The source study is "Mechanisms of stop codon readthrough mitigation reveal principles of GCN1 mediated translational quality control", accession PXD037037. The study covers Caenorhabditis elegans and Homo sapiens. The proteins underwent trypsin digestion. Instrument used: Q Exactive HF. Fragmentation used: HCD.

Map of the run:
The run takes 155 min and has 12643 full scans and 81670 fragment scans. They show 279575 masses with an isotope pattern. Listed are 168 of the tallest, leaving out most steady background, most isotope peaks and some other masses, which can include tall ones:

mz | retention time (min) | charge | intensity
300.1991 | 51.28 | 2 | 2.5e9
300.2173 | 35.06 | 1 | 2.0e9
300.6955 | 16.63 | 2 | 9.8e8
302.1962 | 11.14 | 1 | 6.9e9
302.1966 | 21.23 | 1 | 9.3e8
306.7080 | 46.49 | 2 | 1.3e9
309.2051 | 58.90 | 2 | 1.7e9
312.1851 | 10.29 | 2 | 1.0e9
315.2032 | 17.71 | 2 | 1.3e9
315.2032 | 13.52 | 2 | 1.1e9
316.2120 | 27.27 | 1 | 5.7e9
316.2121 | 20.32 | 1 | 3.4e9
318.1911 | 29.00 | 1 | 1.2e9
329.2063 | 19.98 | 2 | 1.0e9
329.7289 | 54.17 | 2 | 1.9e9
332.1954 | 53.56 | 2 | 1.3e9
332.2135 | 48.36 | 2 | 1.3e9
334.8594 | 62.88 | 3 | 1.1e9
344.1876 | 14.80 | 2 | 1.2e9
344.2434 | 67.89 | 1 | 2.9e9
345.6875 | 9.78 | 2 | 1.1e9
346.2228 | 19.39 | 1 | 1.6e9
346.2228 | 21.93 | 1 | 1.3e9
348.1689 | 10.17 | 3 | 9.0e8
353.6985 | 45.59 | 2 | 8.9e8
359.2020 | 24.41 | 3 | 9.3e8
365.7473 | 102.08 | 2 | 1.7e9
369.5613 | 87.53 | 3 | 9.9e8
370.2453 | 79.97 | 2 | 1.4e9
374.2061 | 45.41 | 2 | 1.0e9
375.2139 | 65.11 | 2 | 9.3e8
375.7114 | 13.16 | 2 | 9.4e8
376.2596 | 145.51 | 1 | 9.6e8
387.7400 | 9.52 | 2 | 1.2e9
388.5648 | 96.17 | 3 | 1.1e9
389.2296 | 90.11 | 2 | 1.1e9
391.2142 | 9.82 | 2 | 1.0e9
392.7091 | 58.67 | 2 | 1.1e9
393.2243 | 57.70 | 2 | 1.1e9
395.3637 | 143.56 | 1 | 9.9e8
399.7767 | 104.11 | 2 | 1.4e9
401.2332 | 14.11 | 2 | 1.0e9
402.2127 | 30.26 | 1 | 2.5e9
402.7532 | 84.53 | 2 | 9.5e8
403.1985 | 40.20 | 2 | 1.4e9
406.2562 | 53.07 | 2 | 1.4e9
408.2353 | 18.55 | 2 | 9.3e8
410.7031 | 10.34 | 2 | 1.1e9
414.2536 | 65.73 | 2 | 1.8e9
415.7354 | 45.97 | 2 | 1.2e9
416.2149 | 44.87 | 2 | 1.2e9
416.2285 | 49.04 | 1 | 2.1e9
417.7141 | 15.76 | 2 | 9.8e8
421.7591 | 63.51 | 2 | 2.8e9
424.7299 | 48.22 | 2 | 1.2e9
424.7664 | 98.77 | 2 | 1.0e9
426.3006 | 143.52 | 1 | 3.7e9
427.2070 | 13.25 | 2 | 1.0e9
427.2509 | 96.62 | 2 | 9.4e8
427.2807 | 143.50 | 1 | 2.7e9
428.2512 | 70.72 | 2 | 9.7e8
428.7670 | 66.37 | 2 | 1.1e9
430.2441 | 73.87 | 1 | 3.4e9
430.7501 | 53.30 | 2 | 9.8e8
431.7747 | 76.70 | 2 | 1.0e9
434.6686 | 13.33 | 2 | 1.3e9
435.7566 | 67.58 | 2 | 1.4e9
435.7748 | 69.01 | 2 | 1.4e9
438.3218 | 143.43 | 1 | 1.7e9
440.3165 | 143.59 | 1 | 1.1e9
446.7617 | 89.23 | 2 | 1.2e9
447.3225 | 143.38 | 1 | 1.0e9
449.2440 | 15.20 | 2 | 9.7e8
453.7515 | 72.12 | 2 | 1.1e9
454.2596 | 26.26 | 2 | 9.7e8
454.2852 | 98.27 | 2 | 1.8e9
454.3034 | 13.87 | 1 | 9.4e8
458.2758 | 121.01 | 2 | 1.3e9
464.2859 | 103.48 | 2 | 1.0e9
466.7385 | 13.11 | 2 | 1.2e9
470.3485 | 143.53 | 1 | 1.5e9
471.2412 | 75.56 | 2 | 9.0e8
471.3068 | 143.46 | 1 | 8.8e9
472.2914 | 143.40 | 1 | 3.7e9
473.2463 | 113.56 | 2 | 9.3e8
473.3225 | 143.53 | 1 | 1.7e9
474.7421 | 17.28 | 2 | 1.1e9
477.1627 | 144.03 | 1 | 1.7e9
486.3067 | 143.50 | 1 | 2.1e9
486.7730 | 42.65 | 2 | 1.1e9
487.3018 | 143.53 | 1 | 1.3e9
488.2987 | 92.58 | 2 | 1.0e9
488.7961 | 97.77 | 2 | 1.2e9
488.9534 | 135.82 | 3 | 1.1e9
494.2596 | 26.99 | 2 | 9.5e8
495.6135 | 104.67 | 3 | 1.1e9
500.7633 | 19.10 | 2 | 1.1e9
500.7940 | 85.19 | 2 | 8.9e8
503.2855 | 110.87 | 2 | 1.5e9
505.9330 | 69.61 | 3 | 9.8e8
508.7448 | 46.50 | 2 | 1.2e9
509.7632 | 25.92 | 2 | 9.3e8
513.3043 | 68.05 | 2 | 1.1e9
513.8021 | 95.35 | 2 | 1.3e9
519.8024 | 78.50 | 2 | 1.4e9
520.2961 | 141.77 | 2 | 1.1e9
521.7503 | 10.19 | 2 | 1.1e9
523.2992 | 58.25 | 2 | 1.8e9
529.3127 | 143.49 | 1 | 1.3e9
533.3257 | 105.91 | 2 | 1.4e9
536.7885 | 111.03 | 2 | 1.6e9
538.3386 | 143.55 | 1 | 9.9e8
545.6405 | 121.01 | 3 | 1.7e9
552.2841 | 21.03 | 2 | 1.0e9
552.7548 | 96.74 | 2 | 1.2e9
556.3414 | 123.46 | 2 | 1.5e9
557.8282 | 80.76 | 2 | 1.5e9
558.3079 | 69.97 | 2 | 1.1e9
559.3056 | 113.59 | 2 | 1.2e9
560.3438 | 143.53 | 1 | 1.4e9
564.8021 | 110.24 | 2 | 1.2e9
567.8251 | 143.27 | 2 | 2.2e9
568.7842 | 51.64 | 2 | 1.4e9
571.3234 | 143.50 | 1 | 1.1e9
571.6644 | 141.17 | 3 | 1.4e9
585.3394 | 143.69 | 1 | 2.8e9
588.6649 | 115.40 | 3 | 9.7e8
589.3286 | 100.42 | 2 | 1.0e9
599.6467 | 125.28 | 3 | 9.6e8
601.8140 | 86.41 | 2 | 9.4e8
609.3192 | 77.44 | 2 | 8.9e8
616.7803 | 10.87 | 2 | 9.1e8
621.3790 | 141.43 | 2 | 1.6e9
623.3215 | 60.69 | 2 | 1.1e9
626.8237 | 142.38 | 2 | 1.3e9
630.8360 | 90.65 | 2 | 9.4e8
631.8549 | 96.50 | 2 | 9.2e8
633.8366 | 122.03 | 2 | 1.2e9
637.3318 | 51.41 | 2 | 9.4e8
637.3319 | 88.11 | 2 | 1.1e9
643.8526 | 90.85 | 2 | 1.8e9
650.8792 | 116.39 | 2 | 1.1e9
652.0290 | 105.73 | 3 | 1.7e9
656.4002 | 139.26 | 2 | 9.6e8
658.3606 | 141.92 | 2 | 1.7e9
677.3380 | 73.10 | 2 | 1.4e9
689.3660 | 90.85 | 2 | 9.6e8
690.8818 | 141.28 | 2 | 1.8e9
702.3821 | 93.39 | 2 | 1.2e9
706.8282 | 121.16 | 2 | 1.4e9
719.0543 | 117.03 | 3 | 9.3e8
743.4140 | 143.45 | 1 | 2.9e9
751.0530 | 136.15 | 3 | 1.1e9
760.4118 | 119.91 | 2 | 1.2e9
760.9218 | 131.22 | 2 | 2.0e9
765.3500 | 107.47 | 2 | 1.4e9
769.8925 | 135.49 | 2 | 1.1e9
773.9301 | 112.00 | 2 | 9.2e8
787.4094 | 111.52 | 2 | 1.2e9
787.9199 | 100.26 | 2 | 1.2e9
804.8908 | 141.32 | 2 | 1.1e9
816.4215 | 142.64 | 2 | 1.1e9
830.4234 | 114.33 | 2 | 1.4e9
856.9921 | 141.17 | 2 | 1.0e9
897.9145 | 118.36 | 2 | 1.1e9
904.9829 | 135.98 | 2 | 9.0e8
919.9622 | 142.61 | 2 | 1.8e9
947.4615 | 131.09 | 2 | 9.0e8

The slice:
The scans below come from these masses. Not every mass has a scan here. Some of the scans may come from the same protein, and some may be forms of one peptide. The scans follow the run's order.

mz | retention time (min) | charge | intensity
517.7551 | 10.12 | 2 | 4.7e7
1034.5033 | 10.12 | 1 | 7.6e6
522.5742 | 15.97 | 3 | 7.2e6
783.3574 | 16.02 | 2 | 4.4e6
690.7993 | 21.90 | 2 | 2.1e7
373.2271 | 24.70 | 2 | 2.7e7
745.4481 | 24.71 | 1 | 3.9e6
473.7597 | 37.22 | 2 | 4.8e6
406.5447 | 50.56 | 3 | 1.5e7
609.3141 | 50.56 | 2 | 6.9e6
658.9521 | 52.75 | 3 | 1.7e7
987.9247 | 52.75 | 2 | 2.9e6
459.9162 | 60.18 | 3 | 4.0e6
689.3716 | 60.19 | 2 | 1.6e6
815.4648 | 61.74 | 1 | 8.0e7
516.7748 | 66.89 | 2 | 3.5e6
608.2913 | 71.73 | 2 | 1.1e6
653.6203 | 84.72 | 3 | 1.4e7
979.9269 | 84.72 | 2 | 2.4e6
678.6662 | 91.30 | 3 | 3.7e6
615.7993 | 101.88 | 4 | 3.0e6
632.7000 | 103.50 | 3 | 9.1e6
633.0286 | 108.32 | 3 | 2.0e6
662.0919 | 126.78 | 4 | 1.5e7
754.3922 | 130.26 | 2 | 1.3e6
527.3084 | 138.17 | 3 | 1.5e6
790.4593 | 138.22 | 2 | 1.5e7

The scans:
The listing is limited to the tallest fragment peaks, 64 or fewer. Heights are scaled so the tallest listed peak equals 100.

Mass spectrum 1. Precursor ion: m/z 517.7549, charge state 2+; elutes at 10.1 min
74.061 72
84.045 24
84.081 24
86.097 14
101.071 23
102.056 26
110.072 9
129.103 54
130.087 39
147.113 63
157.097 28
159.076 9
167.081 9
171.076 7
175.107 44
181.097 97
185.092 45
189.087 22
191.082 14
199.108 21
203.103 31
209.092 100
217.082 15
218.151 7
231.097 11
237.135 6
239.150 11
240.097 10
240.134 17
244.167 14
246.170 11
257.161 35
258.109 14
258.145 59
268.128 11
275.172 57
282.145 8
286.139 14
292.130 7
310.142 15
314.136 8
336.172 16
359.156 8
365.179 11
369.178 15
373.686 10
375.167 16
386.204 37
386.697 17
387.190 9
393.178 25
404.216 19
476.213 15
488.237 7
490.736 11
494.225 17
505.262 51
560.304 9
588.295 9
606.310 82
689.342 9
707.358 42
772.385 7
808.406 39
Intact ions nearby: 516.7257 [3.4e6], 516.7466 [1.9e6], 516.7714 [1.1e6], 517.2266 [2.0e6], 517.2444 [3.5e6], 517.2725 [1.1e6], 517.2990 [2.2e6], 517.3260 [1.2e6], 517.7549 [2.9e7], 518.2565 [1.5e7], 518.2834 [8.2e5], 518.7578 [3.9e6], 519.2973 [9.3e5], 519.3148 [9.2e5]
Best hit: EPTTTTEQK (0.99)
Matched peaks: b2-H2O at 209.092 | y5 at 606.310 | Imm-T at 74.061 | y1 at 147.113 | y2-NH3 at 258.145 | y2 at 275.172 | y1-H2O at 129.103 | y4 at 505.262 | internal TT-H2O at 185.092 | internal TT-CO at 175.107 | y6 at 707.358 | y7 at 808.406 | y1-NH3 at 130.087 | y3-H2O at 386.204 | y2-H2O at 257.161 | internal TT at 203.103 | a1 at 102.056 | Imm-K-NH3 at 84.081 | Imm-E-H2O at 84.045 | Imm-Q at 101.071 | a2 at 199.108 | y3 at 404.216 | b3-H2O at 310.142 | internal EQ at 258.109 | internal TE at 231.097 | internal EQ-H2O at 240.097 | y5-H2O at 588.295 | y3-NH3 at 387.190 | y6-H2O at 689.342 | internal TEQ at 359.156 | y4-NH3 at 488.237

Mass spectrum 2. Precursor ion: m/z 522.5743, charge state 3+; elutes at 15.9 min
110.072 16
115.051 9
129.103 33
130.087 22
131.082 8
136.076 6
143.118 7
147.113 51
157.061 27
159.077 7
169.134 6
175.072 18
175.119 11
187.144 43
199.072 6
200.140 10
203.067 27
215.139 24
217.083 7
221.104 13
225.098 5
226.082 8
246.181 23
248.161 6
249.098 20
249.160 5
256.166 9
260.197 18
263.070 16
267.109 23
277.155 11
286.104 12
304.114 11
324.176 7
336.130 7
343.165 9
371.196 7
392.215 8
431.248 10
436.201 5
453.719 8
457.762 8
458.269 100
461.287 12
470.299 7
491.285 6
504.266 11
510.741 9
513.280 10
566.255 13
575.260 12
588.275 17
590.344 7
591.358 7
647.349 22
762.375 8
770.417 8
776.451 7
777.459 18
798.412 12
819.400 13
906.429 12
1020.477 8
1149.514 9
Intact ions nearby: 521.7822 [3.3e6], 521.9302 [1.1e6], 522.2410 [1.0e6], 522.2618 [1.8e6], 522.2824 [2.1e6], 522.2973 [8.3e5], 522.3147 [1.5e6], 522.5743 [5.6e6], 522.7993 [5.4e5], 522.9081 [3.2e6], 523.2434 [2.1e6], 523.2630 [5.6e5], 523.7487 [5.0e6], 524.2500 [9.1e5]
Best hit: SDTIENSGDGETRGK (0.99)
Matched peaks: y1 at 147.113 | y1-H2O at 129.103 | b2 at 203.067 | y6 at 647.349 | y1-NH3 at 130.087 | a2 at 175.072 | y11-H2O++ at 566.255 | y8 at 819.400 | b3-H2O at 286.104 | y11++ at 575.260 | y9 at 906.429 | y4 at 461.287 | b3 at 304.114 | y10++ at 510.741 | y11 at 1149.514 | y7 at 762.375 | y9++ at 453.719 | y10 at 1020.477 | y6++ at 324.176

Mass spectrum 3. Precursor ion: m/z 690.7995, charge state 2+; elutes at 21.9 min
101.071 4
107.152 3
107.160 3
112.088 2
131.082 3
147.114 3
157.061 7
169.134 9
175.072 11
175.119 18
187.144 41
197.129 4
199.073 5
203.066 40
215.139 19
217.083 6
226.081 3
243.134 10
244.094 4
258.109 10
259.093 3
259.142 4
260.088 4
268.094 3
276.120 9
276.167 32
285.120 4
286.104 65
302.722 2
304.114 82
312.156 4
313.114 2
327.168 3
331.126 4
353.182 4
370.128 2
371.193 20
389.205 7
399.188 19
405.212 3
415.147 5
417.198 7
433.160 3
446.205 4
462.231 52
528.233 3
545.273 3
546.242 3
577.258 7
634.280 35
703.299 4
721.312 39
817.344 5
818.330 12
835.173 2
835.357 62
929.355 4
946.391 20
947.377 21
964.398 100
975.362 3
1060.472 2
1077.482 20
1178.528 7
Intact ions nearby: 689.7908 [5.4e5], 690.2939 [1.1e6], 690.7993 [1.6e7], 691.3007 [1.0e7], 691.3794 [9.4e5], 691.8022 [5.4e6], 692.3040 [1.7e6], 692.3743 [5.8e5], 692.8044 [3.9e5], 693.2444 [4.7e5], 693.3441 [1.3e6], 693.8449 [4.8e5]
Relative to scan 2, the neutral mass is about 185.12 Da lighter. Shared peaks include scan 2's b2 and b3. Shifted by that mass: scan 2's y4 to 276.167 (y2 here), y6 to 462.231 (y4 here), y7 to 577.258 (y5 here), y8 to 634.280 (y6 here), y9 to 721.312 (y7 here).
Best hit: SDTIENSGDGETR (0.99)
Matched peaks: y9 at 964.398 | b3 at 304.114 | b3-H2O at 286.104 | y8 at 835.357 | y4 at 462.231 | internal TI-CO at 187.144 | b2 at 203.066 | y7 at 721.312 | y6 at 634.280 | y2 at 276.167 | y9-NH3 at 947.377 | y10 at 1077.482 | y9-H2O at 946.391 | internal TI at 215.139 | b4-H2O at 399.188 | y1 at 175.119 | y8-NH3 at 818.330 | a2 at 175.072 | internal IE at 243.134 | a3 at 276.120 | y11 at 1178.528 | b4 at 417.198 | a4 at 389.205 | y5 at 577.258 | internal DT at 217.083 | internal DT-H2O at 199.073 | y8-H2O at 817.344 | internal SGD at 260.088 | internal TI-H2O at 197.129 | y7-H2O at 703.299 | internal ENS at 331.126 | y2-NH3 at 259.142 | internal EN at 244.094 | internal EN-H2O at 226.081 | b5 at 546.242 | b5-H2O at 528.233 | y3 at 405.212 | internal ENS-H2O at 313.114 | Imm-R-NH3 at 112.088

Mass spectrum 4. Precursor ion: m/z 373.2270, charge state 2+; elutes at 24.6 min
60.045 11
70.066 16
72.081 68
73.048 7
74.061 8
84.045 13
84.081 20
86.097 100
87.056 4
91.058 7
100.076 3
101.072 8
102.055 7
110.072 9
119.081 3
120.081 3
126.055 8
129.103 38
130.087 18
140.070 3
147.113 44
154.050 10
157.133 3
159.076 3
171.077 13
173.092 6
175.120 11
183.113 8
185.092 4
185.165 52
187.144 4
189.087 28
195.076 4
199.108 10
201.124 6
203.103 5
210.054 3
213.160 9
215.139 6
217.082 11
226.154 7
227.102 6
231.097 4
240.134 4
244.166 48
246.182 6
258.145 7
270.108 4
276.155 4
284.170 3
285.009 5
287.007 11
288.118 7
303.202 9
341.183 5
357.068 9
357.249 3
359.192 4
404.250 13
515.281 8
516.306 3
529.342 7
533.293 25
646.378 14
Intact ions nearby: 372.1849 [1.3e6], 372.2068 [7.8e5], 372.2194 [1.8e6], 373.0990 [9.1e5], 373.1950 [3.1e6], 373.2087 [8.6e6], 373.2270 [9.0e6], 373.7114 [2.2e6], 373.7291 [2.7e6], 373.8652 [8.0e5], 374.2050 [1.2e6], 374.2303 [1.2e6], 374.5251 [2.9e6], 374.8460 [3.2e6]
Best hit: VIETGVK (0.95)
Matched peaks: Imm-L/I at 86.097 | Imm-V at 72.081 | a2 at 185.165 | y1 at 147.113 | y1-H2O at 129.103 | y5 at 533.293 | Imm-K-NH3 at 84.081 | y1-NH3 at 130.087 | y6 at 646.378 | Imm-E-H2O at 84.045 | y4 at 404.250 | y3 at 303.202 | b2 at 213.160 | y5-H2O at 515.281 | Imm-T at 74.061 | y5-H2O++ at 258.145 | Imm-E at 102.055 | internal ETG at 288.118 | y2 at 246.182 | internal ET-CO at 203.103 | internal ET at 231.097 | internal ETG-H2O at 270.108 | internal TG at 159.076

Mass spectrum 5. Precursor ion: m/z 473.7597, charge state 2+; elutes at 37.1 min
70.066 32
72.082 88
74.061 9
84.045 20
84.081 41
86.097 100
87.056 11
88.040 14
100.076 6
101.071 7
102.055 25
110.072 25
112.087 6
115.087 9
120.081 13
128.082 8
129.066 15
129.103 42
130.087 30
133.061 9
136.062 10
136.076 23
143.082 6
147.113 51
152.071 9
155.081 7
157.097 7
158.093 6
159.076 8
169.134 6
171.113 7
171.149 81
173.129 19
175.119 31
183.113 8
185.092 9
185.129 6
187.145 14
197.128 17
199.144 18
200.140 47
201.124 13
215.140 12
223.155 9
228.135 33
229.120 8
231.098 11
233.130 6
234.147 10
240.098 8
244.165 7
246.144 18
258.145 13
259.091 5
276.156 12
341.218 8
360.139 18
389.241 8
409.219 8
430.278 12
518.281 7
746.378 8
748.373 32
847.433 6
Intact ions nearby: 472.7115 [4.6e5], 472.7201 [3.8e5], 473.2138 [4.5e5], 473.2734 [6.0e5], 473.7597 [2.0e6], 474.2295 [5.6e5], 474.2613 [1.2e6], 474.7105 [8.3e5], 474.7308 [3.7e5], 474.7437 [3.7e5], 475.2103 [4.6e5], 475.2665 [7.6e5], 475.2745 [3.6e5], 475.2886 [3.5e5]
Best hit: VVTEEIEK (0.99)
Matched peaks: Imm-L/I at 86.097 | Imm-V at 72.082 | a2 at 171.149 | y1 at 147.113 | y1-H2O at 129.103 | Imm-K-NH3 at 84.081 | y6 at 748.373 | y1-NH3 at 130.087 | Imm-E at 102.055 | Imm-E-H2O at 84.045 | internal TEE at 360.139 | b2 at 199.144 | y2-H2O at 258.145 | y2 at 276.156 | Imm-T at 74.061 | y3 at 389.241 | y4 at 518.281 | y7 at 847.433

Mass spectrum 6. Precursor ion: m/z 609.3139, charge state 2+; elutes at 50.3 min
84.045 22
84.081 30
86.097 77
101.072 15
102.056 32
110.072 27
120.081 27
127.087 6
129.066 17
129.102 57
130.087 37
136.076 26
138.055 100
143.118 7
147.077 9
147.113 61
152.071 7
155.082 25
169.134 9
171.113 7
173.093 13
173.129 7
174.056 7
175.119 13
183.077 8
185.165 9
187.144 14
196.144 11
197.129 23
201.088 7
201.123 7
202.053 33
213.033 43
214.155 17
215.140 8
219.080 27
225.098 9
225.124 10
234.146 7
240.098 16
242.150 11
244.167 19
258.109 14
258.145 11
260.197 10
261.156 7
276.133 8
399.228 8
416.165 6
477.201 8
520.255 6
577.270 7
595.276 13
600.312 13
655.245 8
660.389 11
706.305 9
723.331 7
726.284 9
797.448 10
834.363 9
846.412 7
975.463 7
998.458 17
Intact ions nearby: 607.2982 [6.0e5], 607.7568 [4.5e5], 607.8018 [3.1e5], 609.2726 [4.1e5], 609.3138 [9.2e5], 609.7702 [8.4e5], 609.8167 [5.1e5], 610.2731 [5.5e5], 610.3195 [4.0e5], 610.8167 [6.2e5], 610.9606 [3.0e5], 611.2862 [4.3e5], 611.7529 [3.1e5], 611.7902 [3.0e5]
Best hit: EQYHDALTIK (0.99)
Matched peaks: Imm-L/I at 86.097 | y1 at 147.113 | y1-H2O at 129.102 | y1-NH3 at 130.087 | a1 at 102.056 | Imm-K-NH3 at 84.081 | Imm-H at 110.072 | Imm-Y at 136.076 | Imm-E-H2O at 84.045 | b2-H2O at 240.098 | Imm-Q at 101.072 | b2 at 258.109 | precursor-H2O++ at 600.312 | y6 at 660.389 | y7 at 797.448 | y2 at 260.197 | b6-H2O at 726.284 | b5-H2O at 655.245 | y7++ at 399.228

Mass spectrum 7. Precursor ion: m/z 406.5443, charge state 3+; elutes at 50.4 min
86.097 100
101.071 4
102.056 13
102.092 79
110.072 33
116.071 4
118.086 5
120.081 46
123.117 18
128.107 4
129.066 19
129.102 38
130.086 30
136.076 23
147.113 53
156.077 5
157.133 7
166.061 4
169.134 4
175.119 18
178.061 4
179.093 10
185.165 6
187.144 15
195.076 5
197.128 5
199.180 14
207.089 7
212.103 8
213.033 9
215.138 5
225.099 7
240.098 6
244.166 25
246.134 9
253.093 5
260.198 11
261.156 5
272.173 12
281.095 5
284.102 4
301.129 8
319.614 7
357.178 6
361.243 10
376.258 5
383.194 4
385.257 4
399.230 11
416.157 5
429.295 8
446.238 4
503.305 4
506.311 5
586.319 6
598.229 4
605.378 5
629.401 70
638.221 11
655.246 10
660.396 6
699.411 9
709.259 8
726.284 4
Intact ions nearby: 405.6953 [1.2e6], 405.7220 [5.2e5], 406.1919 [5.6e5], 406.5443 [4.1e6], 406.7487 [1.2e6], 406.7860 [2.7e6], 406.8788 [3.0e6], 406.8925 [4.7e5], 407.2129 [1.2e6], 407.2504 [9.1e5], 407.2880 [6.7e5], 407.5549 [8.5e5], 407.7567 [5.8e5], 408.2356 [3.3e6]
Same neutral mass as scan 6, in a different charge state and at about the same time. Recurring here: scan 6's y1, y2, y6 and y7++.
Best hit: EQYHDALTIK (0.99)
Matched peaks: Imm-L/I at 86.097 | y1 at 147.113 | y1-H2O at 129.102 | Imm-H at 110.072 | y1-NH3 at 130.086 | Imm-Y at 136.076 | a1 at 102.056 | y2 at 260.198 | y7++ at 399.230 | b5-H2O at 655.246 | y3 at 361.243 | y6 at 660.396 | b2-H2O at 240.098 | internal YHD at 416.157 | Imm-Q at 101.071 | b6-H2O at 726.284

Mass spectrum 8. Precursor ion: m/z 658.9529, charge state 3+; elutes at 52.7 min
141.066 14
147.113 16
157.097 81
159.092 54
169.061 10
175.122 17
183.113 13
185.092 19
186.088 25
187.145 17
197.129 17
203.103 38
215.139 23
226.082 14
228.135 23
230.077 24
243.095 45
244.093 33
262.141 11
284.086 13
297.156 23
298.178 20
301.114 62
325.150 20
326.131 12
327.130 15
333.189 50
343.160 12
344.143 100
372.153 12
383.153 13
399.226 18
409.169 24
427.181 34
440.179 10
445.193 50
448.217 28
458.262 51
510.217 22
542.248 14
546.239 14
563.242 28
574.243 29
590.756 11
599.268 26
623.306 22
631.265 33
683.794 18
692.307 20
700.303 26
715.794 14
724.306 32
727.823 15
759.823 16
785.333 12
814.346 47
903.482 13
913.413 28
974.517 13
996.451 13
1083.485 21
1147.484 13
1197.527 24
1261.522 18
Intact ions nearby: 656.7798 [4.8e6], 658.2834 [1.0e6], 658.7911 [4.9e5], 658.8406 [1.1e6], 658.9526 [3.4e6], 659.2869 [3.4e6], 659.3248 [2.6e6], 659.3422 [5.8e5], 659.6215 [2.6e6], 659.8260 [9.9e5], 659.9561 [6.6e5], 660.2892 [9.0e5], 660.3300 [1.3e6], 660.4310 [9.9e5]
Best hit: GVANDAWNSM(ox)VNHDDSAR (0.99)
Matched peaks: b2 at 157.097 | internal AND at 301.114 | Imm-W at 159.092 | y3 at 333.189 | y7 at 814.346 | y11++ at 631.265 | y12++ at 724.306 | y10++ at 574.243 | y4 at 448.217 | y8 at 913.413 | y5 at 563.242 | y11-CH4SO++ at 599.268 | y6 at 700.303 | y11-CH4SO at 1197.527 | b3 at 228.135 | y10-CH4SO at 1083.485 | y12-CH4SO++ at 692.307 | b4-NH3 at 325.150 | y11 at 1261.522 | y1 at 175.122 | y13++ at 759.823 | y13-CH4SO++ at 727.823 | y12-NH3++ at 715.794 | y10-CH4SO++ at 542.248 | y10 at 1147.484 | y9-CH4SO at 996.451 | internal ANDA at 372.153 | b5-NH3 at 440.179

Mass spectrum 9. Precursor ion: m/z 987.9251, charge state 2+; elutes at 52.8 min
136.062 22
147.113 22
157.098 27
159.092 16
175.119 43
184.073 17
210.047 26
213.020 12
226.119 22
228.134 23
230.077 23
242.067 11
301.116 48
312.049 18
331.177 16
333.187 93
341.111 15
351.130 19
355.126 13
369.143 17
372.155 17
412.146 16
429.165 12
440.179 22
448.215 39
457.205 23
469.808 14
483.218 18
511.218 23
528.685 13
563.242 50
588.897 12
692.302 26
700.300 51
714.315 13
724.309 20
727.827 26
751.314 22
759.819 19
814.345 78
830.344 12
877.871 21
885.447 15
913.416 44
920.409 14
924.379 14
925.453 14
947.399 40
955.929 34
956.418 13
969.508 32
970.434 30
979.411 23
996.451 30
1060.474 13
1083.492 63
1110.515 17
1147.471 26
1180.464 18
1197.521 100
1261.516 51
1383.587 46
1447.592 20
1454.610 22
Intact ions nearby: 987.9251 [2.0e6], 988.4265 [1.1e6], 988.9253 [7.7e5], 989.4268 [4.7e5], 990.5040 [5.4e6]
The same neutral mass as scan 8, in a different charge state and at about the same time. Shared peaks include that scan's y5, y6, y7, y8, y10, y11, y12++ and y13++.
Best hit: GVANDAWNSM(ox)VNHDDSAR (0.99)
Matched peaks: y11-CH4SO at 1197.521 | y3 at 333.187 | y7 at 814.345 | y11 at 1261.516 | y6 at 700.300 | y5 at 563.242 | internal AND at 301.116 | y8 at 913.416 | y1 at 175.119 | y4 at 448.215 | y9-CH4SO at 996.451 | b2 at 157.098 | y10 at 1147.471 | y13-CH4SO++ at 727.827 | y12-CH4SO++ at 692.302 | b3 at 228.134 | b6-NH3 at 511.218 | precursor-NH3++ at 979.411 | internal ND at 230.077 | b5 at 457.205 | y13-NH3++ at 751.314 | b5-NH3 at 440.179 | y12 at 1447.592 | y12++ at 724.309 | y13++ at 759.819 | Imm-W at 159.092 | b7 at 714.315

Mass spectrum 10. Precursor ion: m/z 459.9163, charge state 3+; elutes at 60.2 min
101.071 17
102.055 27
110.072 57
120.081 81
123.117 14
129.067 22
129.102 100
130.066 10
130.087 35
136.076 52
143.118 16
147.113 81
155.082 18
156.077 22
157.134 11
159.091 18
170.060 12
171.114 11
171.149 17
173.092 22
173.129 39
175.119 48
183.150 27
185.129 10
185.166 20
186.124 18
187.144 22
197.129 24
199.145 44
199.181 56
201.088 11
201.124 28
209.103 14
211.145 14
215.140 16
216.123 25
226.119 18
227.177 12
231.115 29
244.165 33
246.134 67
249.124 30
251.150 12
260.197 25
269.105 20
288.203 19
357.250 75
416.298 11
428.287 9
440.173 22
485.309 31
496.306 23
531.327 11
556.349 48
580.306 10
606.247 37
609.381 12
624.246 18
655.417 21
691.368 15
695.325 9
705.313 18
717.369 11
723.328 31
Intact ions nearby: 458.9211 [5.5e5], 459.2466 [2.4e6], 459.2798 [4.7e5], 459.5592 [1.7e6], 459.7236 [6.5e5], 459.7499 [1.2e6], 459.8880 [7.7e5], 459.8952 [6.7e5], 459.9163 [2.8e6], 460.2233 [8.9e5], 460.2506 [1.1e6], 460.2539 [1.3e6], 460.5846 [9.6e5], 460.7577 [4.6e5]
Best hit: MHGGGPSVVAGAPLK (0.99)
Matched peaks: y1-H2O at 129.102 | y1 at 147.113 | y3 at 357.250 | Imm-H at 110.072 | y6 at 556.349 | b7-H2O at 606.247 | y1-NH3 at 130.087 | y5 at 485.309 | b8 at 723.328 | y2 at 260.197 | b5 at 440.173 | y7 at 655.417 | b2 at 269.105 | internal GAP at 226.119 | b8-H2O at 705.313 | y4 at 428.287

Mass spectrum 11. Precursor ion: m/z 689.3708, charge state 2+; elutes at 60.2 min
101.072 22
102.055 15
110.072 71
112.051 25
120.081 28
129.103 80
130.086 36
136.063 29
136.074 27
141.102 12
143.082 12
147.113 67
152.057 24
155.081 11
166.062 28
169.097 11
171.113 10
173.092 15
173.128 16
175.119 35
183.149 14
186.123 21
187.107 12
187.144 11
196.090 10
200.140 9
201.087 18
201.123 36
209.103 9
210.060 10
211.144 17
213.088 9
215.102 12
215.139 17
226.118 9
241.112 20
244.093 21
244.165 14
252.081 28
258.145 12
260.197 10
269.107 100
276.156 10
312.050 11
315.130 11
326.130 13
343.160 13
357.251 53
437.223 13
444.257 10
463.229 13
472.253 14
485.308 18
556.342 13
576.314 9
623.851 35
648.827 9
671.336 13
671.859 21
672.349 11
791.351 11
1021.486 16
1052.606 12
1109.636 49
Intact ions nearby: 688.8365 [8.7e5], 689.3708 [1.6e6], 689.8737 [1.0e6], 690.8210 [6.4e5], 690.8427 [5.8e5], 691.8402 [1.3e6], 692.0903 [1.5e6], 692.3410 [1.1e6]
The same neutral mass as scan 10, in a different charge state and at about the same time. The peaks in common include that scan's b2, y1, y2, y3, y5 and y6.
Best hit: MHGGGPSVVAGAPLK (0.99)
Matched peaks: b2 at 269.107 | y1-H2O at 129.103 | Imm-H at 110.072 | y1 at 147.113 | y3 at 357.251 | y13 at 1109.636 | y1-NH3 at 130.086 | y14++ at 623.851 | a2 at 241.112 | y5 at 485.308 | b12 at 1021.486 | y6 at 556.342 | b3 at 326.130 | y12 at 1052.606 | y2 at 260.197 | internal GAP at 226.118

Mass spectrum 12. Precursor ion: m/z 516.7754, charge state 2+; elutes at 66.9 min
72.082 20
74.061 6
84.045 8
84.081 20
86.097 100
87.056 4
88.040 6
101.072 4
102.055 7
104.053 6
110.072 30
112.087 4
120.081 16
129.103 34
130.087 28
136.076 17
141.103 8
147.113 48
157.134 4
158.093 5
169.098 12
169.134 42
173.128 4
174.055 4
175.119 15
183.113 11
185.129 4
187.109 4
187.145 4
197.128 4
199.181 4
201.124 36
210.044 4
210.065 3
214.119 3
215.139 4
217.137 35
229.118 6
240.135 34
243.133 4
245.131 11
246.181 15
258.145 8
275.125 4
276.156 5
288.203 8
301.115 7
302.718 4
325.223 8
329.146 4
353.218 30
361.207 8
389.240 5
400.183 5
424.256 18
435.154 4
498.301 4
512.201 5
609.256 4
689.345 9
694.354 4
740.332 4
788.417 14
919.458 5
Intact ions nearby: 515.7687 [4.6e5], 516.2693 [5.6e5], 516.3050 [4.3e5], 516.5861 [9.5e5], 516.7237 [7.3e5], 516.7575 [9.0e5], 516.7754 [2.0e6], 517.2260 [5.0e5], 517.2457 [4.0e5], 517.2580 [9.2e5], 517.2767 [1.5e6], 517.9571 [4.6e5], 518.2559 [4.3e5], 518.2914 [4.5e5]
Best hit: LMVNDAIEK (0.99)
Matched peaks: Imm-L/I at 86.097 | y1 at 147.113 | a2 at 217.137 | y1-H2O at 129.103 | y1-NH3 at 130.087 | Imm-K-NH3 at 84.081 | Imm-V at 72.082 | y7 at 788.417 | b2 at 245.131 | y6 at 689.345 | Imm-E-H2O at 84.045 | y2-H2O at 258.145 | internal NDA at 301.115 | Imm-E at 102.055 | Imm-M at 104.053 | Imm-D at 88.040 | y8 at 919.458 | internal VNDA at 400.183 | y3 at 389.240 | y2 at 276.156 | internal VND at 329.146 | Imm-N at 87.056

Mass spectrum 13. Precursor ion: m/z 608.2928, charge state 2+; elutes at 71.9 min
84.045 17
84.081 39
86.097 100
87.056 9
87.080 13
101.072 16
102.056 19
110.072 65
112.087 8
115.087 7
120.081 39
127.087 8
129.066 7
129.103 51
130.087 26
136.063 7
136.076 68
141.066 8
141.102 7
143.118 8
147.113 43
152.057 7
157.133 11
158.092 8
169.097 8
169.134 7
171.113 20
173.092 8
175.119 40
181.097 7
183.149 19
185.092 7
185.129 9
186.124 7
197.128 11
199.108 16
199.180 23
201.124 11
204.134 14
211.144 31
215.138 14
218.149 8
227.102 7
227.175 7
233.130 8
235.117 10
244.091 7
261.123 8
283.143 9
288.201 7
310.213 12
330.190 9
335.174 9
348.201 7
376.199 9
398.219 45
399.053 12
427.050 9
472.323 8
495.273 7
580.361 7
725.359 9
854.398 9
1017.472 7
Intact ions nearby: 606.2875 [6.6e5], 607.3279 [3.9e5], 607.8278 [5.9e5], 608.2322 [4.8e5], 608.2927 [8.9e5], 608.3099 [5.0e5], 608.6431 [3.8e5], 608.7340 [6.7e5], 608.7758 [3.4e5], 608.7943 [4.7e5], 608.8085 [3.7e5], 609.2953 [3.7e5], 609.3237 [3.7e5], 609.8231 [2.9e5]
Best hit: TPYEGGIYMGK (0.99)
Matched peaks: Imm-L/I at 86.097 | Imm-Y at 136.076 | y1-H2O at 129.103 | y1 at 147.113 | Imm-K-NH3 at 84.081 | y1-NH3 at 130.087 | a2 at 171.113 | Imm-E at 102.056 | Imm-E-H2O at 84.045 | b2 at 199.108 | y2 at 204.134 | y8 at 854.398 | y7 at 725.359 | y3 at 335.174 | internal EGG at 244.091 | y9 at 1017.472 | b2-H2O at 181.097 | y2-H2O at 186.124

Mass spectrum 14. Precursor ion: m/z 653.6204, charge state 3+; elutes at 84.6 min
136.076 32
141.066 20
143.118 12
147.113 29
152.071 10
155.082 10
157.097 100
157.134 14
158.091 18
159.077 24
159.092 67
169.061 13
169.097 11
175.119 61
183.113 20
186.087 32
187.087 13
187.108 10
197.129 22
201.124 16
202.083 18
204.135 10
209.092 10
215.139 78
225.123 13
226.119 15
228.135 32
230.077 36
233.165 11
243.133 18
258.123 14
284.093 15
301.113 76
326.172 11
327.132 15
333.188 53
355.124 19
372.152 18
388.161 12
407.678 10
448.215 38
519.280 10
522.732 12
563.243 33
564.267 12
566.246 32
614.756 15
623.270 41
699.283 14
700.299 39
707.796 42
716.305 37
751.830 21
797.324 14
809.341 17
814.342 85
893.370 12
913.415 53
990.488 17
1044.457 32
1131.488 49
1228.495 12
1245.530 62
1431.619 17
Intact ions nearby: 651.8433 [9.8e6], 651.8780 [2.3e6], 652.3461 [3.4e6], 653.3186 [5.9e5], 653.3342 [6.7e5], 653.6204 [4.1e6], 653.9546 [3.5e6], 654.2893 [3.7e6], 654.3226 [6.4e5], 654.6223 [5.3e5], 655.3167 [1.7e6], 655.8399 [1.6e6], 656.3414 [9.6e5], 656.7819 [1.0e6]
Relative to scan 9, the neutral mass is about 16.00 Da lighter. Shared peaks include scan 9's b3, y1, y3, y4, y5, y6, y7 and y8. Shifted by that mass, divided by the ion's charge: that scan's y10 to 1131.488, y11 to 1245.530, y12 to 1431.619, y12++ to 716.305, y13++ to 751.830.
Best hit: GVANDAWNSMVNHDDSAR (0.99)
Matched peaks: b2 at 157.097 | y7 at 814.342 | internal AND at 301.113 | Imm-W at 159.092 | y11 at 1245.530 | y1 at 175.119 | y8 at 913.415 | y3 at 333.188 | y10 at 1131.488 | y12-NH3++ at 707.796 | y11++ at 623.270 | y6 at 700.299 | y4 at 448.215 | y12++ at 716.305 | internal ND at 230.077 | y5 at 563.243 | y10++ at 566.246 | internal AN at 186.087 | b3 at 228.135 | y9 at 1044.457 | internal SA at 159.077 | y13++ at 751.830 | internal SA-H2O at 141.066 | y1-NH3 at 158.091 | internal ANDA at 372.152 | internal NS at 202.083 | y12 at 1431.619 | y14++ at 809.341 | y11-NH3++ at 614.756 | internal AW at 258.123 | y7-NH3 at 797.324 | y16-NH3++ at 893.370 | y11-NH3 at 1228.495 | internal WNS at 388.161 | y9++ at 522.732 | y7++ at 407.678

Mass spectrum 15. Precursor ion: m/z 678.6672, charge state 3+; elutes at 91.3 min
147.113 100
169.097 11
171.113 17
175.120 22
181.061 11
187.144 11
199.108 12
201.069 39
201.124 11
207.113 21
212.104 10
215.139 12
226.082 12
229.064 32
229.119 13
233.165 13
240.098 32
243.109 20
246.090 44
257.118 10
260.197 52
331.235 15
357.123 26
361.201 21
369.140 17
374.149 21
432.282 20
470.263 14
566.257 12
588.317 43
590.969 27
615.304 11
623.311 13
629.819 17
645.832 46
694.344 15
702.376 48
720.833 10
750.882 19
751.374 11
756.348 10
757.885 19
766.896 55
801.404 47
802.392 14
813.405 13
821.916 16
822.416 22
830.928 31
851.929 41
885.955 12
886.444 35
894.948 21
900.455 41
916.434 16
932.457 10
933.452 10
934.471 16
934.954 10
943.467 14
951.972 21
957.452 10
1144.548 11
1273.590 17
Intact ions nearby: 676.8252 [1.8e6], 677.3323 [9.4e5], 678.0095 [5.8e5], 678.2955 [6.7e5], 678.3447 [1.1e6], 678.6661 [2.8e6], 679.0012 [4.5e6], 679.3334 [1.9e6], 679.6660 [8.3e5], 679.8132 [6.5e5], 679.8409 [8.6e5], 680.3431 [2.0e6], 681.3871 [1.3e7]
Best hit: MNQQELDSIREEETAIK (0.99)
Matched peaks: y1 at 147.113 | y13++ at 766.896 | y2 at 260.197 | y12++ at 702.376 | y7-H2O at 801.404 | y11++ at 645.832 | b2 at 246.090 | y10++ at 588.317 | y15-NH3++ at 886.444 | b2-NH3 at 229.064 | y14++ at 830.928 | b3-NH3 at 357.123 | y14-NH3++ at 822.416 | y16++ at 951.972 | y15++ at 894.948 | b3 at 374.149 | internal NQ at 243.109 | y4 at 432.282 | y13-H2O++ at 757.885 | y14-H2O++ at 821.916 | y3 at 331.235 | y7-NH3 at 802.392 | y16-NH3++ at 943.467 | internal LD at 229.119 | y15-H2O++ at 885.955 | internal SI at 201.124

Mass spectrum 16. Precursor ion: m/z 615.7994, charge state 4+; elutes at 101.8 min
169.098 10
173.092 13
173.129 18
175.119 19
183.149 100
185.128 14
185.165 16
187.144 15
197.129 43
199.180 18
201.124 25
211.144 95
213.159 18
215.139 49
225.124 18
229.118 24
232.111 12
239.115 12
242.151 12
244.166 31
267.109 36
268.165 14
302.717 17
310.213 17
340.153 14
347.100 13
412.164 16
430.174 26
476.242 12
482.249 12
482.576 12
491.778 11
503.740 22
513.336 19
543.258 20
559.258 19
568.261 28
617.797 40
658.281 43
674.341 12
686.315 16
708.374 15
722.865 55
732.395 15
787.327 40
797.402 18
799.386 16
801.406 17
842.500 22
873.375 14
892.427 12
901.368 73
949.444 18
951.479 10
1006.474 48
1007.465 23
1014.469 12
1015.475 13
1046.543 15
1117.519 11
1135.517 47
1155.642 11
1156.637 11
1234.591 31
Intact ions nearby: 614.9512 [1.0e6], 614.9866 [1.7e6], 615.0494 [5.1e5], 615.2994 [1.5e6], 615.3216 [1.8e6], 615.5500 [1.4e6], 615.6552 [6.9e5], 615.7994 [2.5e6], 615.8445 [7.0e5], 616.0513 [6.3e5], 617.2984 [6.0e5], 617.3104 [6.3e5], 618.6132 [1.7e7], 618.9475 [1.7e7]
Best hit: HEYLDENIPLVEGGC(cam)DSNLRK picked at isotope +2 (0.99)
Matched peaks: internal IP-CO at 183.149 | internal IP at 211.144 | b7 at 901.368 | y13++ at 722.865 | y9 at 1006.474 | y10 at 1135.517 | b5 at 658.281 | y11++ at 617.797 | b6 at 787.327 | b2 at 267.109 | y11 at 1234.591 | y10++ at 568.261 | b3 at 430.174 | internal LD-CO at 201.124 | internal LD at 229.118 | y9++ at 503.740 | b4 at 543.258 | y10-H2O++ at 559.258 | y8 at 949.444 | internal LV at 213.159 | internal PLV at 310.213 | internal LV-CO at 185.165 | b3-H2O at 412.164 | y6 at 732.395 | a7 at 873.375 | b8 M+1 at 1015.475 | a2 at 239.115 | y12++ at 674.341 | y7 at 892.427 | y13+++ at 482.249 | b8 at 1014.469 | y10-H2O at 1117.519

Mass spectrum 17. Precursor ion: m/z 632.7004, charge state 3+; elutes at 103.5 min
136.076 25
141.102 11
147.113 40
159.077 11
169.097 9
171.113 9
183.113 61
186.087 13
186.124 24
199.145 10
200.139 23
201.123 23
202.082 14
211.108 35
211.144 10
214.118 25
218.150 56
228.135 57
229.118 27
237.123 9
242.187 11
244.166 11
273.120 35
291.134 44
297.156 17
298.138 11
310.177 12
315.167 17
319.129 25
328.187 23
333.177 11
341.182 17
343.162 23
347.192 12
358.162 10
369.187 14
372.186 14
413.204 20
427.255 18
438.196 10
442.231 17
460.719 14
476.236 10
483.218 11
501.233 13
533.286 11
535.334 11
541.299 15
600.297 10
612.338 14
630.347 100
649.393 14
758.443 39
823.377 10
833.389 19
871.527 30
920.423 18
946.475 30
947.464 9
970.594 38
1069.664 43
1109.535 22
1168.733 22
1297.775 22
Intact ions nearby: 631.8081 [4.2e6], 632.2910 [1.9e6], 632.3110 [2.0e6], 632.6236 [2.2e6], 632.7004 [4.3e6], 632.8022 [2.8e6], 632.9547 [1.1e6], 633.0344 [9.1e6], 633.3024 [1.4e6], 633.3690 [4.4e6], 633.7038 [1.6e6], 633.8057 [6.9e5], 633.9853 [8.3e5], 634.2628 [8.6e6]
Best hit: LNSANVEVVVIKPTVDAK (0.99)
Matched peaks: y6 at 630.347 | b2 at 228.135 | y2 at 218.150 | y10 at 1069.664 | y1 at 147.113 | y7 at 758.443 | y9 at 970.594 | b2-NH3 at 211.108 | internal NSA at 273.120 | y8 at 871.527 | internal VE at 229.118 | internal NV at 214.118 | internal NV-CO at 186.124 | internal VEV at 328.187 | internal NVE at 343.162 | a2 at 200.139 | y2-NH3 at 201.123 | y11 at 1168.733 | y12 at 1297.775 | internal PTVD at 413.204 | internal VEVV at 427.255 | internal NVEV at 442.231 | b3-H2O at 297.156 | b3 at 315.167 | y6-H2O at 612.338 | internal NS at 202.082 | y12++ at 649.393 | internal SANV at 372.186 | internal AN at 186.087 | internal VEV-H2O at 310.177 | internal SA at 159.077 | y3 at 333.177 | internal IK at 242.187 | b5-NH3 at 483.218 | b3-NH3 at 298.138 | y10++ at 535.334 | internal VV at 199.145

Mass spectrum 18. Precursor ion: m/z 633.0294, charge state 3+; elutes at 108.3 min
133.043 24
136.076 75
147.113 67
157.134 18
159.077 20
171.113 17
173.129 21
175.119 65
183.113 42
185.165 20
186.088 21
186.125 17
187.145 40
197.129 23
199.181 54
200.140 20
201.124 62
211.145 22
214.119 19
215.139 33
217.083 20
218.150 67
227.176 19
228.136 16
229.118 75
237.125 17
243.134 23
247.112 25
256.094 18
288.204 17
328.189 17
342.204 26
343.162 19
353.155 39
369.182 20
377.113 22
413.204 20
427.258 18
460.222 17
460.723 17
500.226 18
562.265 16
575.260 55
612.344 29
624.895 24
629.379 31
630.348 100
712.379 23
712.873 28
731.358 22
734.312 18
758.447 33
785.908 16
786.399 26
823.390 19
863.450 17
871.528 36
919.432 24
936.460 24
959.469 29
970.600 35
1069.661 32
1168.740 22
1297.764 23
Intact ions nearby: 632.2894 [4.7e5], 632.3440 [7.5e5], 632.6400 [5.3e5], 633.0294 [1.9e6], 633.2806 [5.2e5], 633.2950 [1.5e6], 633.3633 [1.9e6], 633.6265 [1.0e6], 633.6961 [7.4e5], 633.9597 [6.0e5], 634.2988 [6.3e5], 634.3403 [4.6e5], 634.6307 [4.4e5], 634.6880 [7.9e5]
Compared with scan 17, this peptide measures about 0.99 Da heavier. Shared peaks include that scan's y2, y6, y7, y8, y9, y10, y11 and y12. Shifted by that mass: scan 17's b2 to 229.118.
Best hit: LN(deam)SANVEVVVIKPTVDAK (0.90) or LNSAN(deam)VEVVVIKPTVDAK (0.05)
The fragments leave the site open.
Matched peaks (top candidate): y6 at 630.348 | b2 at 229.118 | y1 at 147.113 | y2 at 218.150 | a2 at 201.124 | y8 at 871.528 | y9 at 970.600 | y7 at 758.447 | y10 at 1069.661 | y6-H2O at 612.344 | y12 at 1297.764 | y11 at 1168.740 | internal PTVD at 413.204 | b4-H2O at 369.182 | y2-H2O at 200.140 | internal NVE at 343.162 | y8-H2O++ at 427.258 | internal VEV at 328.189

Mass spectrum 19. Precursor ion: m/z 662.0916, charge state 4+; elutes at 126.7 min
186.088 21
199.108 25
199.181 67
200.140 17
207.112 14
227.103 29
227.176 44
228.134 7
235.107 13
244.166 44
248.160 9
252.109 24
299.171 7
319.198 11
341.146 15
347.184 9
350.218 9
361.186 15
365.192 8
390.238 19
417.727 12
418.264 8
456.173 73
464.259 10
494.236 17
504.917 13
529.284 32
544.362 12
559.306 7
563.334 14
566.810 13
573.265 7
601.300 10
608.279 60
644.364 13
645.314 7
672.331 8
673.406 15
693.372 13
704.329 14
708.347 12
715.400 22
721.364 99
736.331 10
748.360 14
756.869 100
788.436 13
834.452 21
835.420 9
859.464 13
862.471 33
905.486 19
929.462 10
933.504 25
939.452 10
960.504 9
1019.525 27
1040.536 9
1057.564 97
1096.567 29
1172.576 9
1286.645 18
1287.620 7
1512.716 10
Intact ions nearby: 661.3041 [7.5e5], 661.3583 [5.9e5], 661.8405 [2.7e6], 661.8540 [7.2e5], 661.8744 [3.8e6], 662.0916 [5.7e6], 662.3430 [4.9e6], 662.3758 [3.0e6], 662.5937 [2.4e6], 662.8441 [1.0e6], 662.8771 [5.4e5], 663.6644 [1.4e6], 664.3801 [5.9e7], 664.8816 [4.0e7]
Best hit: unidentified
Part of the spectrum fits: LLYAFAEATVPK [z=2] - b2 at 227.176 | y2 at 244.166 | b3 at 390.238 | y6 at 644.364 | y7 at 715.400 | y8 at 862.471 | y9 at 933.504 | y10 at 1096.567

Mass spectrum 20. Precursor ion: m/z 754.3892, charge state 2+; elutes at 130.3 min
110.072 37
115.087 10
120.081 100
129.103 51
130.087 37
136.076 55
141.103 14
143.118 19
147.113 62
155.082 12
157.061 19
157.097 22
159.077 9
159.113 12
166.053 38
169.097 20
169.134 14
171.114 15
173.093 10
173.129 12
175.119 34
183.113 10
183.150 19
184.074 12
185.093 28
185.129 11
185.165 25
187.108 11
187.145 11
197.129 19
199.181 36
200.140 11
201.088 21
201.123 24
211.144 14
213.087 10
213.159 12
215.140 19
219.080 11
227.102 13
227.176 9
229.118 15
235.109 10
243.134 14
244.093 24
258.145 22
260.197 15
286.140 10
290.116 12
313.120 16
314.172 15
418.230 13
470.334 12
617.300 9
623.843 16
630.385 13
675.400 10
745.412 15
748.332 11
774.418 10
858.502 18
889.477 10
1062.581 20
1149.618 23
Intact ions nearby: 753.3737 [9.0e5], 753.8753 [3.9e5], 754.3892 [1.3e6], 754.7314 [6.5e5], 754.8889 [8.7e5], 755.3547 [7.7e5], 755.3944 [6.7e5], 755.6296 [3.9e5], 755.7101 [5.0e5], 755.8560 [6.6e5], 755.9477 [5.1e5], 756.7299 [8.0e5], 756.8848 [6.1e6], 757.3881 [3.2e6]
Best hit: SSSPSGFLDLQLEK (0.99)
Matched peaks: Imm-F at 120.081 | y1 at 147.113 | y1-H2O at 129.103 | y1-NH3 at 130.087 | b3-H2O at 244.093 | y10 at 1149.618 | y2-H2O at 258.145 | y9 at 1062.581 | b2-H2O at 157.061 | y7 at 858.502 | y11++ at 623.843 | y6 at 745.412 | y5 at 630.385

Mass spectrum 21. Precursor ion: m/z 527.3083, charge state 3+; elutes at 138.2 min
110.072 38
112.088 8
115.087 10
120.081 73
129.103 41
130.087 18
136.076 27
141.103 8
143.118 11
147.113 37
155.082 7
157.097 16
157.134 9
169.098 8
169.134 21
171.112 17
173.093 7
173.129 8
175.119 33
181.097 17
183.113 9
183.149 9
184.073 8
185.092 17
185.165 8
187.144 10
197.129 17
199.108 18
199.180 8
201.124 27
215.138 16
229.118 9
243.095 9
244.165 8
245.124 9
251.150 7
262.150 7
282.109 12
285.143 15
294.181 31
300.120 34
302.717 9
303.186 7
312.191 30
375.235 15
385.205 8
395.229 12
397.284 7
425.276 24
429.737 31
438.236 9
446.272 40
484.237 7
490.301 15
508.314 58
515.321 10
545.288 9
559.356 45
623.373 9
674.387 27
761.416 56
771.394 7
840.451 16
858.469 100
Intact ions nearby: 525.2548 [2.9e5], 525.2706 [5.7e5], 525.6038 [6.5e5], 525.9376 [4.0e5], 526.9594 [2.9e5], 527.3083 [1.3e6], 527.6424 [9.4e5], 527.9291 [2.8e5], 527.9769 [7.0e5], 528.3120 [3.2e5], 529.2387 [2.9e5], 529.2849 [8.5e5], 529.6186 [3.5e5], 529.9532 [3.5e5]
Best hit: PTLLTPVPSDIAISR (0.99)
Matched peaks: y8 at 858.469 | b5-H2O at 508.314 | y7 at 761.416 | y5 at 559.356 | y4 at 446.272 | internal PSD at 300.120 | y1 at 175.119 | b3-H2O at 294.181 | y8++ at 429.737 | b3 at 312.191 | internal IS at 201.124 | y6 at 674.387 | b4 at 425.276 | internal PV-CO at 169.134 | b2 at 199.108 | internal PS at 185.092 | b2-H2O at 181.097 | internal PV at 197.129 | a2 at 171.112 | internal TL at 215.138 | y8-H2O at 840.451 | internal PS-CO at 157.097 | y3 at 375.235 | internal PSD-H2O at 282.109 | internal TPVP at 395.229 | internal TL-CO at 187.144 | internal IS-H2O at 183.113 | internal DI at 229.118 | y2-NH3 at 245.124 | b6 at 623.373 | Imm-R-NH3 at 112.088 | internal IS-CO at 173.129 | a4 at 397.284 | y2 at 262.150 | internal PSDIA at 484.237

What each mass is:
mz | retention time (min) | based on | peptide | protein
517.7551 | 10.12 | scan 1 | EPTTTTEQK | cey-4
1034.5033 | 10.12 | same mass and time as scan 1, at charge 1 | EPTTTTEQK | cey-4
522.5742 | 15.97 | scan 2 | SDTIENSGDGETRGK | cey-4
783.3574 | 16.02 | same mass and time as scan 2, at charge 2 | SDTIENSGDGETRGK | cey-4
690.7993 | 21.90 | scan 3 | SDTIENSGDGETR | cey-4
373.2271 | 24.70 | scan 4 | VIETGVK | cey-4
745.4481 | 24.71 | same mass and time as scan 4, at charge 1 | VIETGVK | cey-4
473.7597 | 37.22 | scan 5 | VVTEEIEK | T26G10.1
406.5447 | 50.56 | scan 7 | EQYHDALTIK | pas-5
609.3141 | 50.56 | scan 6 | EQYHDALTIK | pas-5
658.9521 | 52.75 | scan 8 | GVANDAWNSM(ox)VNHDDSAR | col-80
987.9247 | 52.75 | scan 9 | GVANDAWNSM(ox)VNHDDSAR | col-80
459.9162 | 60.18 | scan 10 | MHGGGPSVVAGAPLK | formate--tetrahydrofolate ligase (Q21284)
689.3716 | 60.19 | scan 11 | MHGGGPSVVAGAPLK | formate--tetrahydrofolate ligase (Q21284)
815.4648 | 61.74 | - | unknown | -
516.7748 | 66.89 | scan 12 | LMVNDAIEK | pas-5
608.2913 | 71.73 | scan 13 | TPYEGGIYMGK | ubc-26
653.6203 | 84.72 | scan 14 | GVANDAWNSMVNHDDSAR | col-80
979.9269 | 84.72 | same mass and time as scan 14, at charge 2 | GVANDAWNSMVNHDDSAR | col-80
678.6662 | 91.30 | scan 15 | MNQQELDSIREEETAIK | ubc-26
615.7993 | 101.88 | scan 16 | HEYLDENIPLVEGGC(cam)DSNLRK picked at isotope +2 | formate--tetrahydrofolate ligase (Q21284)
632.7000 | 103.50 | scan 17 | LNSANVEVVVIKPTVDAK | pas-5
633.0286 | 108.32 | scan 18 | LN(deam)SANVEVVVIKPTVDAK (site uncertain) | pas-5
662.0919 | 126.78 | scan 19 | unknown | -
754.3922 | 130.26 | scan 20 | SSSPSGFLDLQLEK | iglr-2
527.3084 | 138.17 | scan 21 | PTLLTPVPSDIAISR | formate--tetrahydrofolate ligase (Q21284)
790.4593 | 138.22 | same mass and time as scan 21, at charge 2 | PTLLTPVPSDIAISR | formate--tetrahydrofolate ligase (Q21284)

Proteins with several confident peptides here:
- Scans 1, 2, 3 and 4: 4 peptides of CSD domain-containing protein (cey-4, G5EDV3). These scans cover residues 84-90, 216-230 and 277-285 of its 294 residues.
- Scans 6, 7, 12, 17 and 18: 3 peptides of Proteasome subunit alpha type-5 (pas-5, Q95008). These scans cover residues 58-66, 182-191 and 209-226 of its 248 residues.
- Scans 10, 11, 16 and 21: 3 peptides of formate--tetrahydrofolate ligase (CELE_K07E3.4, Q21284). These scans cover residues 11-25 and 409-444 of its 640 residues.
- Scans 13 and 15: 2 peptides of Ubiquitin-conjugating enzyme E2 J2 (ubc-26, A0A2K5ATR7). These scans cover residues 50-60 and 170-186 of its 238 residues.